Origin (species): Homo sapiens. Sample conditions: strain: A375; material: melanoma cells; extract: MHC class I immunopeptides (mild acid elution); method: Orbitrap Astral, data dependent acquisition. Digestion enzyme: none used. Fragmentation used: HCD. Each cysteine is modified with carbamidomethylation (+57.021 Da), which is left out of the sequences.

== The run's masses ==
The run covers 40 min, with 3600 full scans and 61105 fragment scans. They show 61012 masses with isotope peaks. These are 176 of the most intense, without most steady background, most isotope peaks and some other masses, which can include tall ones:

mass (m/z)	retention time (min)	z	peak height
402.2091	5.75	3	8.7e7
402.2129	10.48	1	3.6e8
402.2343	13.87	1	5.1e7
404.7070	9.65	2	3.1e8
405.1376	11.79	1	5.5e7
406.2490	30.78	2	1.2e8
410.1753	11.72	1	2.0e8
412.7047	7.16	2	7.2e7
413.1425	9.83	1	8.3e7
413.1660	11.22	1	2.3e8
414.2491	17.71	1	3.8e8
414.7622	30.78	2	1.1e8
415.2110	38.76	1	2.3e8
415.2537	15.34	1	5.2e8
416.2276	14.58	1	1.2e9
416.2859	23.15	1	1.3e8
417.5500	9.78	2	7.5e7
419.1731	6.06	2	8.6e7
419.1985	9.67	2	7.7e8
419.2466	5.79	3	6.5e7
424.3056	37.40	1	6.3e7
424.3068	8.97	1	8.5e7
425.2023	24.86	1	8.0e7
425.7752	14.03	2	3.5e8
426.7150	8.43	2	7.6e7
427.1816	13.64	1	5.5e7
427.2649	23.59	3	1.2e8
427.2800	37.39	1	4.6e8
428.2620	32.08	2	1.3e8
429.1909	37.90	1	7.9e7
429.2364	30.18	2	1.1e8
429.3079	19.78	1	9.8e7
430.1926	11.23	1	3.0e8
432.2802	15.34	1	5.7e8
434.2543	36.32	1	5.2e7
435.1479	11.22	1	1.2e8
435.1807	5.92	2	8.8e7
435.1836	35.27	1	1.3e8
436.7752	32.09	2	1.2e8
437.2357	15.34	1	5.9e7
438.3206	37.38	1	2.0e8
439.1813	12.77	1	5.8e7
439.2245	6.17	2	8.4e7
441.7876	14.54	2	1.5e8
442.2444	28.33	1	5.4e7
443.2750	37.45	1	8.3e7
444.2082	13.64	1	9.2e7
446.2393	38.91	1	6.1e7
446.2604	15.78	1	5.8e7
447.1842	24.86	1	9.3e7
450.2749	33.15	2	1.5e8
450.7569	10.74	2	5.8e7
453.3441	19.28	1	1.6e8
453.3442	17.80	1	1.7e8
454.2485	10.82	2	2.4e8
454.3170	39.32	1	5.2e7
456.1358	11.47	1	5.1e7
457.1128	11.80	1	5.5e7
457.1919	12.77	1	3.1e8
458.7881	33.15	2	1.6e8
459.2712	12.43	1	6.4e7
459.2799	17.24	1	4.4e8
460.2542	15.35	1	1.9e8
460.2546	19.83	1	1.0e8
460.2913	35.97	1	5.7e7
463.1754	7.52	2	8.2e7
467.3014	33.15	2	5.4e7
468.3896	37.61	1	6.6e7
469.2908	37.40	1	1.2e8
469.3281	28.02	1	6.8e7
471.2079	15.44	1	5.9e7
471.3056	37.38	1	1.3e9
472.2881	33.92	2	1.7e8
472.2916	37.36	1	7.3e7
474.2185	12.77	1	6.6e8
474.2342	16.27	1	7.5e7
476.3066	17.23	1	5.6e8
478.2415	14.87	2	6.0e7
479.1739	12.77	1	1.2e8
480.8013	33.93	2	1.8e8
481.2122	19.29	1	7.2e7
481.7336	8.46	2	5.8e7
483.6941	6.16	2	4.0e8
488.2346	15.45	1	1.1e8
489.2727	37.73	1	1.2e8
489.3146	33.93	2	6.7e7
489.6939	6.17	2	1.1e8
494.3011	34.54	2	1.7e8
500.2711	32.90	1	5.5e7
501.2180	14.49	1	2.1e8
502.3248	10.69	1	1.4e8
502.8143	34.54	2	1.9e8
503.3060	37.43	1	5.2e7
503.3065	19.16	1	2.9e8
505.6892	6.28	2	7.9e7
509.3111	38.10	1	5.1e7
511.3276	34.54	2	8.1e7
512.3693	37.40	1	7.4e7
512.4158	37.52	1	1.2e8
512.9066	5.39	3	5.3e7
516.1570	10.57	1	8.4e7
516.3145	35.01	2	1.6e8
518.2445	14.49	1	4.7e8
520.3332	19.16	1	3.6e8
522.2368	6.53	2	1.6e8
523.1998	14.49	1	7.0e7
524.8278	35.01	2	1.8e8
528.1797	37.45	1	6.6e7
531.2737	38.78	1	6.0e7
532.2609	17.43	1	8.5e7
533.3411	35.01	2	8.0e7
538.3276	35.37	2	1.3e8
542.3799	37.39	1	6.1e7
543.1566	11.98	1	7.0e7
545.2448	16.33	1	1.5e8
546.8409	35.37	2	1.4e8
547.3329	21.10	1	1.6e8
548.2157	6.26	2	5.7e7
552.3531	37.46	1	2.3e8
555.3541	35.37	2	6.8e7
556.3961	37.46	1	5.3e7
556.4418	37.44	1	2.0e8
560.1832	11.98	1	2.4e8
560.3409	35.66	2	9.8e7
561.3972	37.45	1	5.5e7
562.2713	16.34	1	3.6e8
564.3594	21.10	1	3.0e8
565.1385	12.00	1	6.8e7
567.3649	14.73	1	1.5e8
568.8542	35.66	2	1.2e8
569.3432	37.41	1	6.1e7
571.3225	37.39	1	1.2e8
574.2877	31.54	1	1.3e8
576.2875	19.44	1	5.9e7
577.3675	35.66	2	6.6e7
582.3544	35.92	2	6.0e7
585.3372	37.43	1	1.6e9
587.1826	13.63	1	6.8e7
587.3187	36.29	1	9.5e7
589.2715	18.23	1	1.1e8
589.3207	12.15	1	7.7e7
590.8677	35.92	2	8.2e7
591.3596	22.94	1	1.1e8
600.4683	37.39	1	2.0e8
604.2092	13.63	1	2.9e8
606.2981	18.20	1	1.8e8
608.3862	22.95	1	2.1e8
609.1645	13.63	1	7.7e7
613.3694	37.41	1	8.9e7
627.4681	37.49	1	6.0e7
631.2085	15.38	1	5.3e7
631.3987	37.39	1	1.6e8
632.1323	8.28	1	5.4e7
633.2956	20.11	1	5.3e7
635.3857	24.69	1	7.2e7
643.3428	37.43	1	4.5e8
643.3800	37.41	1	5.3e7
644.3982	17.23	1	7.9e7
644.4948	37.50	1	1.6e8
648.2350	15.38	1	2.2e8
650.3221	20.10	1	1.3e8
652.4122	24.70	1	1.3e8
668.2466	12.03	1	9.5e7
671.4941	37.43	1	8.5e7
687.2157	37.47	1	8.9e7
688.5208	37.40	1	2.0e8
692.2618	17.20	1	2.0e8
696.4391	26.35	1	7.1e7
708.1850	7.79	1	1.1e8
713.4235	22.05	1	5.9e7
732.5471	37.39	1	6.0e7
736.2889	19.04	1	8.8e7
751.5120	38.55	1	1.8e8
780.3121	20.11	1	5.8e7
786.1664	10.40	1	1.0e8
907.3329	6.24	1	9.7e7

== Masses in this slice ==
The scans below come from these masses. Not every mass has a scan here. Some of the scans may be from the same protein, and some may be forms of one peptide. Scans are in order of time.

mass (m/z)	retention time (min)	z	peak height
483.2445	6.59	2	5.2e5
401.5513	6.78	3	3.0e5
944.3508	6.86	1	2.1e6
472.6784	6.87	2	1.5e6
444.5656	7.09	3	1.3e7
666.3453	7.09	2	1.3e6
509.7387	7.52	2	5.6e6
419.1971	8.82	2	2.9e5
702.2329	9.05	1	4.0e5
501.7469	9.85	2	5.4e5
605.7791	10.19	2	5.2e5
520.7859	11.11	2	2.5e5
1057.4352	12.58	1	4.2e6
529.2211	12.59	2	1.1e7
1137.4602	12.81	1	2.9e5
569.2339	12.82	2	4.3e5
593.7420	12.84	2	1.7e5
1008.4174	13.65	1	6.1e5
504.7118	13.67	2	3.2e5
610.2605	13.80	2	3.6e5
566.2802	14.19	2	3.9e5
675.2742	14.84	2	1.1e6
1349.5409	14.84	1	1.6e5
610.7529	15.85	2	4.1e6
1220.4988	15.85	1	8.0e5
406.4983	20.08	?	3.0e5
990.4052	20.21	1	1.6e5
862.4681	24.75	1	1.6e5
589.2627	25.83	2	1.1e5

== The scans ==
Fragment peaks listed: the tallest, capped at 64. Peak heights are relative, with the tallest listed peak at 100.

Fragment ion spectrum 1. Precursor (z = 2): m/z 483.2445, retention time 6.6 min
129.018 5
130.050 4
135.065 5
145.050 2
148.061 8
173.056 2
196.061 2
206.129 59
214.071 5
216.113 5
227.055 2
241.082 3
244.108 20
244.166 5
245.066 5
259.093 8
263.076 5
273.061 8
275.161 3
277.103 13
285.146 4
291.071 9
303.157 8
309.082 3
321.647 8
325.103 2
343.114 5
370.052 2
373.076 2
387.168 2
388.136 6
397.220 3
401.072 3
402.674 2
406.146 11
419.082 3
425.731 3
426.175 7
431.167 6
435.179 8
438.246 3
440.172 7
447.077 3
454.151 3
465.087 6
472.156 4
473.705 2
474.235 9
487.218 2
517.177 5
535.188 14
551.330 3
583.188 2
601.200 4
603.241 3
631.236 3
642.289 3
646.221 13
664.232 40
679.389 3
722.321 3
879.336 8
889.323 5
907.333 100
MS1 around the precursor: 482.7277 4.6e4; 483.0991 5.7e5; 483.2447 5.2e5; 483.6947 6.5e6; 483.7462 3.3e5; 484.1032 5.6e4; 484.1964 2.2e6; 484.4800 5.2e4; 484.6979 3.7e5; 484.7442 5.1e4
What each peak is:
244.166,y2 +PK
438.246,y4 +GH
551.330,y5 +L
679.389,y7 +GA
397.220,y9++ +GG
425.731,y10++ +G
173.056,b2 +DG
722.321,b9
474.235,prec-H2O++
Rank 1: DGGGGALGHPK (prob. 90%)

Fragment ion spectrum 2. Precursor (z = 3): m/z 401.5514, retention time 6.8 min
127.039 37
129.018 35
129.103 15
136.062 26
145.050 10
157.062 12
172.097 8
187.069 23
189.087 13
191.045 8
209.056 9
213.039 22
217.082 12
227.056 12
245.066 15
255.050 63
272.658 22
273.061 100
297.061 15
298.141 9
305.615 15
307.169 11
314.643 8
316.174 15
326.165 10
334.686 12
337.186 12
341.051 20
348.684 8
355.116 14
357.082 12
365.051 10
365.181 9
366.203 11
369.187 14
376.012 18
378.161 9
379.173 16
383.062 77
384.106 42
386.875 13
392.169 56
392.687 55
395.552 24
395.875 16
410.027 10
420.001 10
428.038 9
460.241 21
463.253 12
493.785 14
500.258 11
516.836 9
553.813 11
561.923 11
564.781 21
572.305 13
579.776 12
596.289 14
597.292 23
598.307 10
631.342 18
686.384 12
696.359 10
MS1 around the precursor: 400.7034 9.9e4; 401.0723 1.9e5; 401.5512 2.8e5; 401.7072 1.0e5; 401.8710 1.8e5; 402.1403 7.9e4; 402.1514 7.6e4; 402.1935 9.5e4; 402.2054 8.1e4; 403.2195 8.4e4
What each peak is:
463.253,y4
631.342,y6 +PA
316.174,y6++
493.785,y9++ +NKI
217.082,b2 +SE
572.305,b5 +NKI
307.169,y6-H2O++
189.087,a2
395.552,prec-H2O+++
395.875,prec-NH3+++
Rank 1: SENKIPATQKS (prob. 90%)

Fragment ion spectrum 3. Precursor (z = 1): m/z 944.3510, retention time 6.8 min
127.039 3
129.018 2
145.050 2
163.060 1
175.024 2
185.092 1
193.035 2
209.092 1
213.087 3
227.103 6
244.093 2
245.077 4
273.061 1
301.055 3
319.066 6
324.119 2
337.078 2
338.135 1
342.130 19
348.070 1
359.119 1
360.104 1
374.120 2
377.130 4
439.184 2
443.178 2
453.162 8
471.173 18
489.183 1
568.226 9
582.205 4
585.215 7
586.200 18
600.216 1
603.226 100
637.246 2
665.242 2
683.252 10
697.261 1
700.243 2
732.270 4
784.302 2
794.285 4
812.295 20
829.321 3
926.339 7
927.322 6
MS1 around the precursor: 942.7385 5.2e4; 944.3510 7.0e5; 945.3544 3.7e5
What each peak is:
377.130,y3 +DEN
603.226,y5 +PE
732.270,y6 +E
829.321,y7 +P
213.087,b2 +DP
342.130,b3 +E
439.184,b4 +P
568.226,b5 +E
683.252,b6 +D
812.295,b7 +E
244.093,y2-H2O
359.119,y3-H2O
585.215,y5-H2O
586.200,y5-NH3
665.242,b6-H2O
794.285,b7-H2O
185.092,a2
784.302,a7
926.339,prec-H2O
927.322,prec-NH3
209.092,int(PE-H2O)
227.103,int(PE)
245.077,int(ED)
374.120,int(EDE)
471.173,int(EPED)
697.261,int(PEPEDE)
Rank 1: DPEPEDEN (prob. 99%)

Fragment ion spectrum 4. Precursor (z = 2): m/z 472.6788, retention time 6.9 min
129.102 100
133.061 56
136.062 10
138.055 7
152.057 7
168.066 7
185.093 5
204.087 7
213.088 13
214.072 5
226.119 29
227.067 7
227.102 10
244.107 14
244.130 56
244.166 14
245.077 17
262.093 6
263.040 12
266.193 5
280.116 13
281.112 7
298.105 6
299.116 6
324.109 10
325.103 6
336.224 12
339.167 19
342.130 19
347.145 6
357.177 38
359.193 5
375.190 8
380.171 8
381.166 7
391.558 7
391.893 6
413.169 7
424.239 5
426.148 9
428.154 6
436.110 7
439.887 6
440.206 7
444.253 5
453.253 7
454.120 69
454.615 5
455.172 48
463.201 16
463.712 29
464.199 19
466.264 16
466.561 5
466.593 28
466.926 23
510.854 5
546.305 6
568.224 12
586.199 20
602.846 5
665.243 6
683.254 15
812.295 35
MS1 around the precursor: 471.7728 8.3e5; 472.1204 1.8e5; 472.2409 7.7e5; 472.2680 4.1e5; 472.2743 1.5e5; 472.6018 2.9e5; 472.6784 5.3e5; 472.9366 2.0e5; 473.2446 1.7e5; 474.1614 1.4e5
The same neutral mass as scan 3, in a different charge state and at about the same time. The peaks in common include scan 3's b2, b3, b5, b6 and b7.
What each peak is:
133.061,y1 +N
213.088,b2 +DP
342.130,b3 +E
568.224,b5 +PE
683.254,b6 +D
812.295,b7 +E
245.077,y2-NH3
586.199,y5-NH3
665.243,b6-H2O
185.093,a2
Rank 1: DPEPEDEN (prob. 99%)

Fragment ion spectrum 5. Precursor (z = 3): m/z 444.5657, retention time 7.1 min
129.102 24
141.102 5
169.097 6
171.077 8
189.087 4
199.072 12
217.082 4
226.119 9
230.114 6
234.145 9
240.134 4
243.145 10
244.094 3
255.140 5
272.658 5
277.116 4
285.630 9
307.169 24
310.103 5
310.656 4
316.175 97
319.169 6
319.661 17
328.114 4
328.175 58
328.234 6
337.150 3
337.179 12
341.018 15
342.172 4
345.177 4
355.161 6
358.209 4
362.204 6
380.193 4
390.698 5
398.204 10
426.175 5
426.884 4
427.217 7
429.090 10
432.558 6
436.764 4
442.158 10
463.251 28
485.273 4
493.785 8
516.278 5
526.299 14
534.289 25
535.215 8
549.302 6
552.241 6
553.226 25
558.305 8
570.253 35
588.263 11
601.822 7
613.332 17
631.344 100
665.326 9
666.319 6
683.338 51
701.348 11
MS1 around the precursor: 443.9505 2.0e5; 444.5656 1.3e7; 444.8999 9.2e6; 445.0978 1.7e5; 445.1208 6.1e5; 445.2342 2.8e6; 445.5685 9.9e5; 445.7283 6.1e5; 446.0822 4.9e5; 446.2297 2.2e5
Relative to scan 2, the neutral mass is about 129.04 Da heavier. Shared peaks include that scan's y4, y6, y6++ and y9++. Moved by the same mass: that scan's b5 to 701.348 (b6 here).
What each peak is:
234.145,y2 +KS
362.204,y3 +Q
463.251,y4 +T
534.289,y5 +A
631.344,y6 +P
316.175,y6++
436.764,y8++ +KI
493.785,y9++ +N
558.305,y10++ +E
601.822,y11++ +S
217.082,b2 +ES
588.263,b5 +ENK
701.348,b6 +I
345.177,y3-NH3
516.278,y5-H2O
613.332,y6-H2O
307.169,y6-H2O++
485.273,y9-NH3++
549.302,y10-H2O++
199.072,b2-H2O
328.114,b3-H2O
442.158,b4-H2O
570.253,b5-H2O
285.630,b5-H2O++
683.338,b6-H2O
342.172,b6-H2O++
390.698,b7-H2O++
189.087,a2
141.102,int(PA-CO)
169.097,int(PA)
230.114,int(TQ)
243.145,int(NK)
244.094,int(EN)
358.209,int(TQK)
398.204,int(PATQ)
526.299,int(PATQK)
Rank 1: ESENKIPATQKS (prob. 99%)

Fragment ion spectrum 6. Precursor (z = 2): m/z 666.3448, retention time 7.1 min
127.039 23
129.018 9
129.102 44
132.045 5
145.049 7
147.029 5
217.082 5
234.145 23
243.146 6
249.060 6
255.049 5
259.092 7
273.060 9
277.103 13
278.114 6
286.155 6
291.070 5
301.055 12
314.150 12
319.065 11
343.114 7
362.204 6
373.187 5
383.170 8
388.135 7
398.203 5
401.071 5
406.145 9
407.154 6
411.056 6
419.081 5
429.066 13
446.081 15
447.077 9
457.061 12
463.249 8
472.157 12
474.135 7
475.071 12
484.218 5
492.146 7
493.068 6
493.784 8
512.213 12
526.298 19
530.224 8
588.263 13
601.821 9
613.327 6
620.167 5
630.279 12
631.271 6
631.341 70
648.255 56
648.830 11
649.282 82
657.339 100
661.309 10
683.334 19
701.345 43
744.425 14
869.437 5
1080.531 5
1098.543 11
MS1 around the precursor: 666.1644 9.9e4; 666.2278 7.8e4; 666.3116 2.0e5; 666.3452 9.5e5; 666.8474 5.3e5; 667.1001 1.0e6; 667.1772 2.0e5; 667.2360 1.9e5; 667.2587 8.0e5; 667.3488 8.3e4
Same neutral mass as scan 5, at another charge and at about the same time. Recurring here: that scan's b5, b6, y2, y3, y4, y6, y9++ and y11++.
What each peak is:
234.145,y2 +KS
362.204,y3 +Q
463.249,y4 +T
631.341,y6 +PA
744.425,y7 +I
493.784,y9++ +NK
601.821,y11++ +SE
217.082,b2 +ES
588.263,b5 +ENK
701.345,b6 +I
869.437,b8 +PA
1098.543,b10 +TQ
613.327,y6-H2O
683.334,b6-H2O
1080.531,b10-H2O
657.339,prec-H2O++
398.203,int(PATQ)
526.298,int(PATQK)
Rank 1: ESENKIPATQKS (prob. 99%)

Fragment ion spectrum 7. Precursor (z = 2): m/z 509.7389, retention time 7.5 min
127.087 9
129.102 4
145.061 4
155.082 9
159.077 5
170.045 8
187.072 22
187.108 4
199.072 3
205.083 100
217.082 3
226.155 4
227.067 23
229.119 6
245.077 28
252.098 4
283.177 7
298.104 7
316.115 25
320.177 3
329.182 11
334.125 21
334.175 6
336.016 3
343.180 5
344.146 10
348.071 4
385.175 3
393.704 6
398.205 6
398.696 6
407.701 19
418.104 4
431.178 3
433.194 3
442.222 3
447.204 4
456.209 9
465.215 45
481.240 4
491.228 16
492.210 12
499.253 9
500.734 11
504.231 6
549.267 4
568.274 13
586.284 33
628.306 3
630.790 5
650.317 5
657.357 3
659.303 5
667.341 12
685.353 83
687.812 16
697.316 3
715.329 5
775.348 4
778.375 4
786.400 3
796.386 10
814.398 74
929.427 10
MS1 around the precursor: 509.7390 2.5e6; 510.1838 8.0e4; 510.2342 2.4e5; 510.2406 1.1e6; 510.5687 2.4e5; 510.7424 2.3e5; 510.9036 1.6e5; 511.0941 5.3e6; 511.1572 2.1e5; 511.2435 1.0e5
What each peak is:
205.083,y2 +DA
334.125,y3 +E
433.194,y4 +V
155.082,b2 +GP
283.177,b3 +K
398.205,b4 +D
499.253,b5 +T
586.284,b6 +S
685.353,b7 +V
343.180,b7++
814.398,b8 +E
407.701,b8++
929.427,b9 +D
465.215,b9++
187.072,y2-H2O
316.115,y3-H2O
568.274,b6-H2O
667.341,b7-H2O
334.175,b7-H2O++
796.386,b8-H2O
398.696,b8-H2O++
456.209,b9-H2O++
127.087,a2
657.357,a7
786.400,a8
500.734,prec-H2O++
187.108,int(SV)
199.072,int(DT-H2O)
217.082,int(DT)
226.155,int(PK)
227.067,int(ED-H2O)
229.119,int(VE)
245.077,int(ED)
344.146,int(VED)
431.178,int(SVED)
Rank 1: GPKDTSVEDA (prob. 99%)

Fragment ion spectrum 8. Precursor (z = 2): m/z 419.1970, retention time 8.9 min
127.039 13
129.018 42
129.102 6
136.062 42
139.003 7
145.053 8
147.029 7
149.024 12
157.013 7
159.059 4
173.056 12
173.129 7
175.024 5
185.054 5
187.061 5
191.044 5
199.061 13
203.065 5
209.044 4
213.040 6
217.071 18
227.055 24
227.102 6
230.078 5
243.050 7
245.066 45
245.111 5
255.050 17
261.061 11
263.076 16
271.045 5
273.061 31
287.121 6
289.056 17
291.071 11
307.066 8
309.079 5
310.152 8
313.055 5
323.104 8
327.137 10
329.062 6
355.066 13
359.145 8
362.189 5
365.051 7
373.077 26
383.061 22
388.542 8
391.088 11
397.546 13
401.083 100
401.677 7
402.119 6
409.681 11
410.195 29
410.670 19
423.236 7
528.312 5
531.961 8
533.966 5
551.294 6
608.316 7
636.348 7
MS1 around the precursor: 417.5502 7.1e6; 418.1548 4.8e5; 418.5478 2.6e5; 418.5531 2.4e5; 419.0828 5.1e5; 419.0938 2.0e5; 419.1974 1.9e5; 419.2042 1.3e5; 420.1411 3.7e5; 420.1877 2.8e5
Relative to scan 1, this peptide measures about 128.10 Da lighter. Shared peaks include that scan's b2. Moved by the same mass: that scan's y4 to 310.152 (y3 here), y5 to 423.236 (y4 here), y7 to 551.294 (y6 here).
What each peak is:
310.152,y3 +GHP
423.236,y4 +L
551.294,y6 +GA
608.316,y7 +G
173.056,b2 +DG
230.078,b3 +G
410.195,prec-H2O++
Rank 1: DGGGGALGHP (prob. 90%)

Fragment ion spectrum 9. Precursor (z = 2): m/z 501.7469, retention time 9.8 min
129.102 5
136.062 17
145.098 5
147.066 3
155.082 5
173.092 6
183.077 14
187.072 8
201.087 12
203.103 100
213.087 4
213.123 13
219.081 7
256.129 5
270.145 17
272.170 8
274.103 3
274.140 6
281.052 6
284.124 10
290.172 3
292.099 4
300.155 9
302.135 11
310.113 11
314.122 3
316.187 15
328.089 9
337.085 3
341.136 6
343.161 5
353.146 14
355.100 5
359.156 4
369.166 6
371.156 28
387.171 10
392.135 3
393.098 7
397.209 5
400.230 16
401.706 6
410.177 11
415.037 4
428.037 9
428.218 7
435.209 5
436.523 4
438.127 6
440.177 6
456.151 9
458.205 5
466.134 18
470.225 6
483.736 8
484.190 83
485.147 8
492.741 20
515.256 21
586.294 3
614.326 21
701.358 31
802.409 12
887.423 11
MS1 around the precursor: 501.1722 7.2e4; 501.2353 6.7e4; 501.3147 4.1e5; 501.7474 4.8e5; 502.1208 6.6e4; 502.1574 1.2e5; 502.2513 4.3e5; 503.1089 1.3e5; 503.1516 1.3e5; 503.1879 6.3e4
What each peak is:
272.170,y2 +RP
400.230,y3 +Q
515.256,y4 +D
614.326,y5 +V
701.358,y6 +S
802.409,y7 +T
401.706,y7++
201.087,b2 +[+42.0106]-SA
302.135,b3 +T
887.423,b8
428.218,y8-H2O++
183.077,b2-H2O
284.124,b3-H2O
371.156,b4-H2O
470.225,b5-H2O
435.209,b8-H2O++
173.092,a2
274.140,a3
492.741,prec-H2O++
343.161,int(VDQ)
Rank 1: [+42.0106]-SATSVDQRP (prob. 99%)

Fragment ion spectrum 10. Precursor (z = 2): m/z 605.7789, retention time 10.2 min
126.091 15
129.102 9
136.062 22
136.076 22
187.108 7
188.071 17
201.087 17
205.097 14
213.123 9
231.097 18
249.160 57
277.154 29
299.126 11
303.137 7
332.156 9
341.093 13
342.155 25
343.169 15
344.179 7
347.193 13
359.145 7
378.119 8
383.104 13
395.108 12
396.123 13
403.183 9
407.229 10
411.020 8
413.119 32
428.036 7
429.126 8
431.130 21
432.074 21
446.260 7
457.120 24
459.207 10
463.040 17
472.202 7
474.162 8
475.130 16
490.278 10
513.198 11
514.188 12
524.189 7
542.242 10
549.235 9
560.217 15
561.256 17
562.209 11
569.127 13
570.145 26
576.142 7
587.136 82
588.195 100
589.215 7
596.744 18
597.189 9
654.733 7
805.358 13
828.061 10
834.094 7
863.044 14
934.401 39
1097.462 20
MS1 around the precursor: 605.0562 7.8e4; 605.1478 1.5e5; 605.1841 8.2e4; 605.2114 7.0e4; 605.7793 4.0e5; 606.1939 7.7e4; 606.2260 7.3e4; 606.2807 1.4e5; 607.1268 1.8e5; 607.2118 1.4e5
What each peak is:
347.193,y3 +KEA
446.260,y4 +V
805.358,y7 +DED
403.183,y7++
934.401,y8 +E
1097.462,y9 +Y
549.235,y9++
277.154,b2 +IY
561.256,b9++
201.087,y2-H2O
249.160,a2
136.076,immonium Y
Rank 1: IYEDEDVKEA (prob. 99%)

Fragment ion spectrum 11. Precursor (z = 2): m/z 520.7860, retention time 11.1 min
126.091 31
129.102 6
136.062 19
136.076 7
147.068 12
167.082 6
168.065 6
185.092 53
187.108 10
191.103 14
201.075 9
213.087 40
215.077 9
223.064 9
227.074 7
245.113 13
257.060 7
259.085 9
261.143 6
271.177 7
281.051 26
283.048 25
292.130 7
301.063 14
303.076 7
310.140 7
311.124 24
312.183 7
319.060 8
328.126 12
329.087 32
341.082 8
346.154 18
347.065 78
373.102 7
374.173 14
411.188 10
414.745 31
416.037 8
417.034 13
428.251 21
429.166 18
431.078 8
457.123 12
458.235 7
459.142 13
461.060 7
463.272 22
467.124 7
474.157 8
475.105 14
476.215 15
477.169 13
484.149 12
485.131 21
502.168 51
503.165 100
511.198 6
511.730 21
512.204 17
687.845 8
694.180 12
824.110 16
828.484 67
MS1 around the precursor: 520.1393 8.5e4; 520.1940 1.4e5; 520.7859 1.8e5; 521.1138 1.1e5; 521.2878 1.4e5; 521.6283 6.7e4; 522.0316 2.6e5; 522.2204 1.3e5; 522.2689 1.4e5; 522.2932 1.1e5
What each peak is:
191.103,y2 +TA
828.484,y8
414.745,y8++
463.272,y9++ +P
213.087,b2 +DP
310.140,b3 +P
411.188,b4 +T
292.130,b3-H2O
185.092,a2
428.251,int(PTTK)
Rank 1: DPPTTKPLTA (prob. 99%)

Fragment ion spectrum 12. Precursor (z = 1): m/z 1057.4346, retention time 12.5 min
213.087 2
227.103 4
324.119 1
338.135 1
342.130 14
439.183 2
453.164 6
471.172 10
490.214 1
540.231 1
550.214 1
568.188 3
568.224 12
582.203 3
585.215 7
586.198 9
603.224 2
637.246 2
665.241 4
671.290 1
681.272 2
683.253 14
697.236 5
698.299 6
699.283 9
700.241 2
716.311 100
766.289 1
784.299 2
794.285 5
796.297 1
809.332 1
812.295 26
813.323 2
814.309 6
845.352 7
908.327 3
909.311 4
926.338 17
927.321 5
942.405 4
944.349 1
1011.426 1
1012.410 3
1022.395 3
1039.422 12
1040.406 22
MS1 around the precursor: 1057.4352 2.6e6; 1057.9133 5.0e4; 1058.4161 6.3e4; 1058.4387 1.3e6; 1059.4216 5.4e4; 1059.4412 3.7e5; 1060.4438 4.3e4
Compared with scan 3, the neutral mass is about 113.08 Da heavier. Shared peaks include that scan's b2, b3, b4, b5, b6 and b7. Moved by the same mass: scan 3's y3 to 490.214 (y4 here), y5 to 716.311 (y6 here), y6 to 845.352 (y7 here), y7 to 942.405 (y8 here).
What each peak is:
490.214,y4
716.311,y6 +PE
845.352,y7 +E
942.405,y8 +P
213.087,b2 +DP
342.130,b3 +E
439.183,b4 +P
568.224,b5 +E
683.253,b6 +D
812.295,b7 +E
926.338,b8 +N
698.299,y6-H2O
699.283,y6-NH3
550.214,b5-H2O
665.241,b6-H2O
794.285,b7-H2O
908.327,b8-H2O
909.311,b8-NH3
540.231,a5
784.299,a7
1039.422,prec-H2O
1040.406,prec-NH3
227.103,int(PE)
471.172,int(EPED)
585.215,int(PEDEN)
Rank 1: DPEPEDENL (prob. 99%)

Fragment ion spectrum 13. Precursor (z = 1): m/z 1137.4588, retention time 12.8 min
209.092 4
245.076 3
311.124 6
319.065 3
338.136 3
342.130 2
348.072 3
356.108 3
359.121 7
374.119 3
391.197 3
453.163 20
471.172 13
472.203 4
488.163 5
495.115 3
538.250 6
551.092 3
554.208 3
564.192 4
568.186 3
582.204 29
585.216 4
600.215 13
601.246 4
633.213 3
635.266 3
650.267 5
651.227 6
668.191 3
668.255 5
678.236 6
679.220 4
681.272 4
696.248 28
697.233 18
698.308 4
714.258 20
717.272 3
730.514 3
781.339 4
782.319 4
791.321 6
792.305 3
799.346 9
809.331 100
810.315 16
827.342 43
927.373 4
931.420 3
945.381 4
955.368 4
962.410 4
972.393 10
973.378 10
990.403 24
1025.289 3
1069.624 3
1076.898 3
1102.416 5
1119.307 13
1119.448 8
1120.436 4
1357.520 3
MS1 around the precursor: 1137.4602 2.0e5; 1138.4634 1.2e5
What each peak is:
311.124,y2 +YE
538.250,y4 +NL
782.319,y6 +DE
471.172,b4
600.215,b5 +E
714.258,b6 +N
827.342,b7 +L
990.403,b8 +Y
650.267,y5-NH3
453.163,b4-H2O
582.204,b5-H2O
696.248,b6-H2O
697.233,b6-NH3
809.331,b7-H2O
810.315,b7-NH3
972.393,b8-H2O
973.378,b8-NH3
799.346,a7
962.410,a8
1119.448,prec-H2O
1120.436,prec-NH3
245.076,int(ED)
342.130,int(PED)
356.108,int(EDE-H2O)
359.121,int(DEN)
374.119,int(EDE)
391.197,int(NLY)
472.203,int(DENL)
488.163,int(EDEN)
585.216,int(PEDEN)
698.308,int(PEDENL)
Rank 1: EPEDENLYE (prob. 99%)

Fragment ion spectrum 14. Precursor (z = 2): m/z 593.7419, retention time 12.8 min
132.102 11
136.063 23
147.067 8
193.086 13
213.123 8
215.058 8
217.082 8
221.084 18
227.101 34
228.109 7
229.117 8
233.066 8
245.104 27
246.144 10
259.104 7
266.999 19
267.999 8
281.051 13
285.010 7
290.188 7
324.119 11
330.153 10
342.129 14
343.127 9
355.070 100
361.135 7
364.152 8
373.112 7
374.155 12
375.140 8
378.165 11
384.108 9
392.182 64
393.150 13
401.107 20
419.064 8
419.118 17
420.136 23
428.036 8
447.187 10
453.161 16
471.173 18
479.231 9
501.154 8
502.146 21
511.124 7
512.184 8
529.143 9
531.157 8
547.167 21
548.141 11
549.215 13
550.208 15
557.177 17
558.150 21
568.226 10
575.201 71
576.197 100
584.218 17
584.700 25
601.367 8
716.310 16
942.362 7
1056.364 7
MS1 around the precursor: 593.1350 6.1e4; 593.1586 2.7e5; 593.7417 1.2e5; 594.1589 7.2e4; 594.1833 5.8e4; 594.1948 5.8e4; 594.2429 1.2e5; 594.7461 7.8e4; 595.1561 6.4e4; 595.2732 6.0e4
Relative to scan 12, this peptide measures about 129.04 Da heavier. Recurring here: scan 12's y6. Shifted by that mass: that scan's b2 to 342.129 (b3 here), b3 to 471.173 (b4 here), b4 to 568.226 (b5 here).
What each peak is:
132.102,y1 +L
246.144,y2 +N
716.310,y6
342.129,b3 +EDP
471.173,b4 +E
568.226,b5 +P
229.117,y2-NH3
324.119,b3-H2O
453.161,b4-H2O
217.082,a2
Rank 1: EDPEPEDENL (prob. 90%)

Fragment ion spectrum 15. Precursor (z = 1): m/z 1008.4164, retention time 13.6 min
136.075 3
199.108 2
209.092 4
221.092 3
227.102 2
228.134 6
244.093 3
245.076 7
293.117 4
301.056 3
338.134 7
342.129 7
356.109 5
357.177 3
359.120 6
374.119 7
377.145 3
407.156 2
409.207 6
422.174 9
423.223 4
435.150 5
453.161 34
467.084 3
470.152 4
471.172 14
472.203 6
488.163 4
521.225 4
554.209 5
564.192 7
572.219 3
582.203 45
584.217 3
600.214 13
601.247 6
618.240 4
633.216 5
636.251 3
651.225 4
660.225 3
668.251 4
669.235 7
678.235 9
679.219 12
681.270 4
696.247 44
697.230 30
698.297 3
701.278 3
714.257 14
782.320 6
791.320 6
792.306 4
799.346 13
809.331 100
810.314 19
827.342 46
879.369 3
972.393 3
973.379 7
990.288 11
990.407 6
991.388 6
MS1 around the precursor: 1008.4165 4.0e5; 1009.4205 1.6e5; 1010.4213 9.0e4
Relative to scan 13, this peptide measures about 129.04 Da lighter. Shared peaks include scan 13's b4, b5, b6 and b7. Moved by the same mass: scan 13's y4 to 409.207 (y3 here).
What each peak is:
409.207,y3 +NLY
782.320,y6 +EDE
879.369,y7 +P
227.102,b2 +EP
471.172,b4 +ED
600.214,b5 +E
714.257,b6 +N
827.342,b7 +L
521.225,y4-NH3
636.251,y5-NH3
453.161,b4-H2O
582.203,b5-H2O
696.247,b6-H2O
697.230,b6-NH3
809.331,b7-H2O
810.314,b7-NH3
199.108,a2
572.219,a5
799.346,a7
990.407,prec-H2O
991.388,prec-NH3
228.134,int(NL)
244.093,int(EN)
245.076,int(ED)
342.129,int(PED)
356.109,int(EDE-H2O)
357.177,int(ENL)
359.120,int(DEN)
374.119,int(EDE)
472.203,int(DENL)
488.163,int(EDEN)
698.297,int(PEDENL)
136.075,immonium Y
Rank 1: EPEDENLY (prob. 99%)

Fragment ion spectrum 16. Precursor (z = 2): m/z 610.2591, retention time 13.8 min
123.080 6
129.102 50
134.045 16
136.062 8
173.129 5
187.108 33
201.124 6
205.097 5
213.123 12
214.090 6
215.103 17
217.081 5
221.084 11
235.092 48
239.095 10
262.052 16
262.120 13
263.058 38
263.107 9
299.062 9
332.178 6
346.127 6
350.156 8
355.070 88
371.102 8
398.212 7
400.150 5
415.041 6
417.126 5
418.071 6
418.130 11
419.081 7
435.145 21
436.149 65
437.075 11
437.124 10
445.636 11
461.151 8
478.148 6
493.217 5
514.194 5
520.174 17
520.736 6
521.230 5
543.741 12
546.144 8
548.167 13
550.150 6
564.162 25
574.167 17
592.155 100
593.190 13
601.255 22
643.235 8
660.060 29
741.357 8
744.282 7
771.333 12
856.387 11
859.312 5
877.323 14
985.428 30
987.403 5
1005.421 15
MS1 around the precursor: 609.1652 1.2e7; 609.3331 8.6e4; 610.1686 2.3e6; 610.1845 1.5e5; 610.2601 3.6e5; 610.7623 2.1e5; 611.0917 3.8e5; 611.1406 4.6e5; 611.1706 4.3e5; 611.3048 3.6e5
What each peak is:
134.045,y1 +D
235.092,y2 +T
877.323,y7
1005.421,y8 +K
215.103,b2 +DV
741.357,b6
856.387,b7 +D
985.428,b8 +E
493.217,b8++
543.741,b9++ +T
217.081,y2-H2O
346.127,y3-H2O
461.151,y4-H2O
859.312,y7-H2O
987.403,y8-H2O
187.108,a2
601.255,prec-H2O++
514.194,int(PWDD)
643.235,int(PWDDE)
744.282,int(PWDDET)
Rank 1: DVKPWDDETD (prob. 99%)

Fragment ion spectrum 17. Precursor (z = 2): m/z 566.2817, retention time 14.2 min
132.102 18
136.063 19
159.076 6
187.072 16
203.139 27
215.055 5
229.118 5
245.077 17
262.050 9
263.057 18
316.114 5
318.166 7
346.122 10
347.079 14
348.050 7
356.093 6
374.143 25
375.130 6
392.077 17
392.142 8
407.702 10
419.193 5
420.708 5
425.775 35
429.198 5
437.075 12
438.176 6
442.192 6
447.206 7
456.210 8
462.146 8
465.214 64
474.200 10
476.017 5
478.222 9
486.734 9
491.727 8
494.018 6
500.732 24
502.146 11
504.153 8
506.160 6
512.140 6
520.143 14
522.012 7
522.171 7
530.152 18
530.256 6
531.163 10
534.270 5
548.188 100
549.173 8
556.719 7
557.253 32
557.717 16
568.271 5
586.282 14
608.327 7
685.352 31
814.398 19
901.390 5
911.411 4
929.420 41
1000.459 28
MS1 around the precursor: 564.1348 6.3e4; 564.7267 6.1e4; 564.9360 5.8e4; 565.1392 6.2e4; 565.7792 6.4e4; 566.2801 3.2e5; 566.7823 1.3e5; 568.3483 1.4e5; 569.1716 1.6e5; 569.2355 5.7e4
Relative to scan 7, the neutral mass is about 113.09 Da heavier. Shared peaks include scan 7's b6, b7, b8, b8++, b9 and b9++. Moved by the same mass: scan 7's y2 to 318.166 (y3 here), y3 to 447.206 (y4 here).
What each peak is:
132.102,y1 +L
203.139,y2 +A
318.166,y3 +D
447.206,y4 +E
586.282,b6
685.352,b7 +V
814.398,b8 +E
407.702,b8++
929.420,b9 +D
465.214,b9++
1000.459,b10 +A
500.732,b10++
429.198,y4-H2O
568.271,b6-H2O
911.411,b9-H2O
456.210,b9-H2O++
491.727,b10-H2O++
316.114,int(EDA)
Rank 1: GPKDTSVEDAL (prob. 99%)

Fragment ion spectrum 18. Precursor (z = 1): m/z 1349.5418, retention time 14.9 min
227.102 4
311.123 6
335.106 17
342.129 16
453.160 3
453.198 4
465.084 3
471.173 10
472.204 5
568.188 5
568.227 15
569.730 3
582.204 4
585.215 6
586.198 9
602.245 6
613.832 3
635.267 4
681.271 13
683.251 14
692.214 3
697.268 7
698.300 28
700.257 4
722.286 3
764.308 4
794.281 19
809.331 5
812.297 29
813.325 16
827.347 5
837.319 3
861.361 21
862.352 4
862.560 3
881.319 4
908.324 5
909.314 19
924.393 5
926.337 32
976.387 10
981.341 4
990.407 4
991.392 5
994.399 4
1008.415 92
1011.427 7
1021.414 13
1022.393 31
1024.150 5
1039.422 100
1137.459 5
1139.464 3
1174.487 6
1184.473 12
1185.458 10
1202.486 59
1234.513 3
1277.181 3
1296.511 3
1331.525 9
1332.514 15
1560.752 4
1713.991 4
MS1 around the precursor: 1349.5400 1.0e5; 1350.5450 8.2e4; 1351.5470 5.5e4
Relative to scan 13, the neutral mass is about 212.08 Da heavier. The peaks in common include that scan's y2. Moved by the same mass: scan 13's b4 to 683.251 (b6 here), b5 to 812.297 (b7 here), b6 to 926.337 (b8 here), b7 to 1039.422 (b9 here), b8 to 1202.486 (b10 here).
What each peak is:
311.123,y2 +YE
1008.415,y8
1137.459,y9 +E
1234.513,y10 +P
342.129,b3 +DPE
568.227,b5 +PE
683.251,b6 +D
812.297,b7 +E
926.337,b8 +N
1039.422,b9 +L
1202.486,b10 +Y
764.308,y6-H2O
990.407,y8-H2O
991.392,y8-NH3
794.281,b7-H2O
908.324,b8-H2O
909.314,b8-NH3
1021.414,b9-H2O
1022.393,b9-NH3
1184.473,b10-H2O
1185.458,b10-NH3
1011.427,a9
1174.487,a10
1331.525,prec-H2O
1332.514,prec-NH3
227.102,int(PE)
453.198,int(PEPE)
471.173,int(EPED)
472.204,int(DENL)
585.215,int(PEDEN)
697.268,int(PEPEDE)
698.300,int(PEDENL)
Rank 1: DPEPEDENLYE (prob. 99%)

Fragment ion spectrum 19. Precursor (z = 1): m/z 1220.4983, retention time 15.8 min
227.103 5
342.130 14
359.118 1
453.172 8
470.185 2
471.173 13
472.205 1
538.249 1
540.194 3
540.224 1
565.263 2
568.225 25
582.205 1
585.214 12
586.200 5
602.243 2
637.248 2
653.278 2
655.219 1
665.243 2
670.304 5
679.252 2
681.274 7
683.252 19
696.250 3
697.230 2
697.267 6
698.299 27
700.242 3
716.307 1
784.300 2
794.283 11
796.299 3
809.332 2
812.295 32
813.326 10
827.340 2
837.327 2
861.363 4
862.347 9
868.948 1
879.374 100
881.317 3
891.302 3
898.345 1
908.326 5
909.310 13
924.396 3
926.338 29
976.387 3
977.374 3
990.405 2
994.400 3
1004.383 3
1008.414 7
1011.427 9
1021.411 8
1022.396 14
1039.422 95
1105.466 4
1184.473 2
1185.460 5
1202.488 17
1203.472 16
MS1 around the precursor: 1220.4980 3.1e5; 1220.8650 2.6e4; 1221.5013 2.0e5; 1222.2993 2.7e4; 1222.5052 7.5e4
Relative to scan 18, this peptide measures about 129.04 Da lighter. Recurring here: that scan's b3, b5, b6, b7, b8 and b9. Shifted by that mass: that scan's y8 to 879.374 (y7 here), y9 to 1008.414 (y8 here), y10 to 1105.466 (y9 here).
What each peak is:
538.249,y4
653.278,y5 +D
879.374,y7 +PE
1008.414,y8 +E
1105.466,y9 +P
342.130,b3 +DPE
568.225,b5 +PE
683.252,b6 +D
812.295,b7 +E
926.338,b8 +N
1039.422,b9 +L
861.363,y7-H2O
862.347,y7-NH3
990.405,y8-H2O
665.243,b6-H2O
794.283,b7-H2O
908.326,b8-H2O
909.310,b8-NH3
1021.411,b9-H2O
1022.396,b9-NH3
540.224,a5
784.300,a7
898.345,a8
1011.427,a9
1202.488,prec-H2O
1203.472,prec-NH3
227.103,int(PE)
359.118,int(DEN)
471.173,int(EPED)
472.205,int(DENL)
585.214,int(PEDEN)
697.267,int(PEPEDE)
698.299,int(PEDENL)
Rank 1: DPEPEDENLY (prob. 99%)

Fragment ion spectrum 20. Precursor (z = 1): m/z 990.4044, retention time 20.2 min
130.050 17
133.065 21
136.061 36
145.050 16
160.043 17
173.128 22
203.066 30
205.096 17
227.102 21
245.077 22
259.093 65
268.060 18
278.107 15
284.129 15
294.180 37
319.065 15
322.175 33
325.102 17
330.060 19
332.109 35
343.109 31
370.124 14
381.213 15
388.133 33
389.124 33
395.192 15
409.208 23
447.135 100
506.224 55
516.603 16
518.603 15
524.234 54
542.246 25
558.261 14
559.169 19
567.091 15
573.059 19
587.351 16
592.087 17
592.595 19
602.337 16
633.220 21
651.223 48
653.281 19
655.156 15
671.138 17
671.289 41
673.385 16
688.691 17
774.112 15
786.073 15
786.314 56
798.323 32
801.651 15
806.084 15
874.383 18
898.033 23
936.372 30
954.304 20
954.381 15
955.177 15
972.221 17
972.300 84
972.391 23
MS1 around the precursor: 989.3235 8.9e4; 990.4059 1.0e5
What each peak is:
205.096,y1 +W
651.223,y5
227.102,b2 +EP
542.246,b5 +ISD
671.289,b6 +E
786.314,b7 +D
633.220,y5-H2O
409.208,b4-H2O
524.234,b5-H2O
653.281,b6-H2O
972.391,prec-H2O
332.109,int(SDE)
447.135,int(SDED)
Rank 1: EPISDEDW (prob. 99%)

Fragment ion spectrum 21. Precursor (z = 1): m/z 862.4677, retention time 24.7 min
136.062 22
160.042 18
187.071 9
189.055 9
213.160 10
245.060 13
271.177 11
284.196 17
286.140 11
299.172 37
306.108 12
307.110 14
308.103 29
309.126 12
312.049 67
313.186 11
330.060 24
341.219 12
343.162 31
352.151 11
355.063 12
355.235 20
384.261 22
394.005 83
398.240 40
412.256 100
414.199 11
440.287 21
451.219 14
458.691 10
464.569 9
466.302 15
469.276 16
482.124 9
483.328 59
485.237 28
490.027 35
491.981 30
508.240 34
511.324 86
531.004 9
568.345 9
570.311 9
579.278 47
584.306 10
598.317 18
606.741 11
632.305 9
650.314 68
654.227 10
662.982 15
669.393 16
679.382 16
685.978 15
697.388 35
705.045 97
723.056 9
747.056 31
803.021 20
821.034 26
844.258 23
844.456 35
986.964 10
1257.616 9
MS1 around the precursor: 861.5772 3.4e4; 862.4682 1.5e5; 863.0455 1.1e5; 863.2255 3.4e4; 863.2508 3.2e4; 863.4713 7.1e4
What each peak is:
352.151,y3 +GEF
451.219,y4 +V
508.240,y5 +G
579.278,y6 +A
650.314,y7 +A
213.160,b2 +IV
284.196,b3 +A
355.235,b4 +A
412.256,b5 +G
511.324,b6 +V
568.345,b7 +G
697.388,b8 +E
632.305,y7-H2O
679.382,b8-H2O
384.261,a5
483.328,a6
669.393,a8
844.456,prec-H2O
286.140,int(VGE)
299.172,int(VAAG)
343.162,int(GVGE)
Rank 1: IVAAGVGEF (prob. 99%)

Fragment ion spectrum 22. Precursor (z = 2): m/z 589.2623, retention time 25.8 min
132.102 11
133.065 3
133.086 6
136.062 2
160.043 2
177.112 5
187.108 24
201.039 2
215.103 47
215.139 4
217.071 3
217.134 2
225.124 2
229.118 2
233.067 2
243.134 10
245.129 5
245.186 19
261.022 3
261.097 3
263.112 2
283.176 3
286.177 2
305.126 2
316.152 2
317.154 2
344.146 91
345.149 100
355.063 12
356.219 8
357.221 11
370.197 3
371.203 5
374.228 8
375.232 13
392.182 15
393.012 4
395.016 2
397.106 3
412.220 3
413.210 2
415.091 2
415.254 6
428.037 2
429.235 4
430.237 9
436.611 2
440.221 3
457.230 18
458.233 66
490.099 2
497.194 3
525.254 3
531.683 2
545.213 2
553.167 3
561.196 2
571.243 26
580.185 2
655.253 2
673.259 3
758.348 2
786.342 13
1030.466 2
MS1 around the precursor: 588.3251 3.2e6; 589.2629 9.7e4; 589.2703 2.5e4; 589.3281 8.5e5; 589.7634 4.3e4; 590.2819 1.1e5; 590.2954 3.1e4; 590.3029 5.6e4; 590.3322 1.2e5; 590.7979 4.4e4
What each peak is: nothing assigned
Rank 1: none found

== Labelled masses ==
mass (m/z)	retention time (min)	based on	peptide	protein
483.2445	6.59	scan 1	DGGGGALGHPK	NDUFS6
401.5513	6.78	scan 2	SENKIPATQKS	HSBP1
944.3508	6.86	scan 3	DPEPEDEN	NDUFB11
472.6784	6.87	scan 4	DPEPEDEN	NDUFB11
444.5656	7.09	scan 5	ESENKIPATQKS	HSBP1
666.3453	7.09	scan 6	ESENKIPATQKS	HSBP1
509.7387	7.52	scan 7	GPKDTSVEDA	MRPL24
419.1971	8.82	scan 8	DGGGGALGHP	NDUFS6
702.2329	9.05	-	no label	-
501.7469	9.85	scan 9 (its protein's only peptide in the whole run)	[+42.0106]-SATSVDQRP	YTHDF3 (rests on one peptide)
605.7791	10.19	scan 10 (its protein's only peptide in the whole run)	IYEDEDVKEA	UQCRB (rests on one peptide)
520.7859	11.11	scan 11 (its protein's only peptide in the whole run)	DPPTTKPLTA	NDUFA12 (rests on one peptide)
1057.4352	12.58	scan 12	DPEPEDENL	NDUFB11
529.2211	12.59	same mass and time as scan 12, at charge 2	DPEPEDENL	NDUFB11
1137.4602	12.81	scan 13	EPEDENLYE	NDUFB11
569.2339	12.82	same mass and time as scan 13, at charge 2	EPEDENLYE	NDUFB11
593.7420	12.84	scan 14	EDPEPEDENL	NDUFB11
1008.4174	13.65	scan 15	EPEDENLY	NDUFB11
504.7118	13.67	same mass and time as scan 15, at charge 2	EPEDENLY	NDUFB11
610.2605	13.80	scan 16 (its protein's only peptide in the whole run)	DVKPWDDETD	EEF1D (or a close relative) (rests on one peptide)
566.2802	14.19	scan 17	GPKDTSVEDAL	MRPL24
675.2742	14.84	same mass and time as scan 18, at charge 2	DPEPEDENLYE	NDUFB11
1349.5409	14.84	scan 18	DPEPEDENLYE	NDUFB11
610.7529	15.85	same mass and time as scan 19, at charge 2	DPEPEDENLY	NDUFB11
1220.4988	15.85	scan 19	DPEPEDENLY	NDUFB11
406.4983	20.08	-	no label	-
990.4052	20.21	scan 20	EPISDEDW	MRPL24
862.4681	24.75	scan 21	IVAAGVGEF	EEF1A1 (or a close relative)
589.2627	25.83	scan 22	no label	-

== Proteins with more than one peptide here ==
- Scans 1 and 8: 2 peptides of NADH dehydrogenase [ubiquinone] iron-sulfur protein 6, mitochondrial (NDUFS6, O75380). These scans cover residues 88-98 of its 124 residues.
- Scans 2, 5 and 6: 2 peptides of Heat shock factor-binding protein 1 (HSBP1, O75506). These scans cover residues 65-76 of its 76 residues.
- Scans 3, 4, 12, 13, 14, 15, 18 and 19: 7 peptides of NADH dehydrogenase [ubiquinone] 1 beta subcomplex subunit 11, mitochondrial (NDUFB11, Q9NX14). These scans cover residues 57-68 of its 153 residues.
- Scans 7, 17 and 20: 3 peptides of Large ribosomal subunit protein uL24m (MRPL24, Q96A35). These scans cover residues 47-54 and 173-183 of its 216 residues.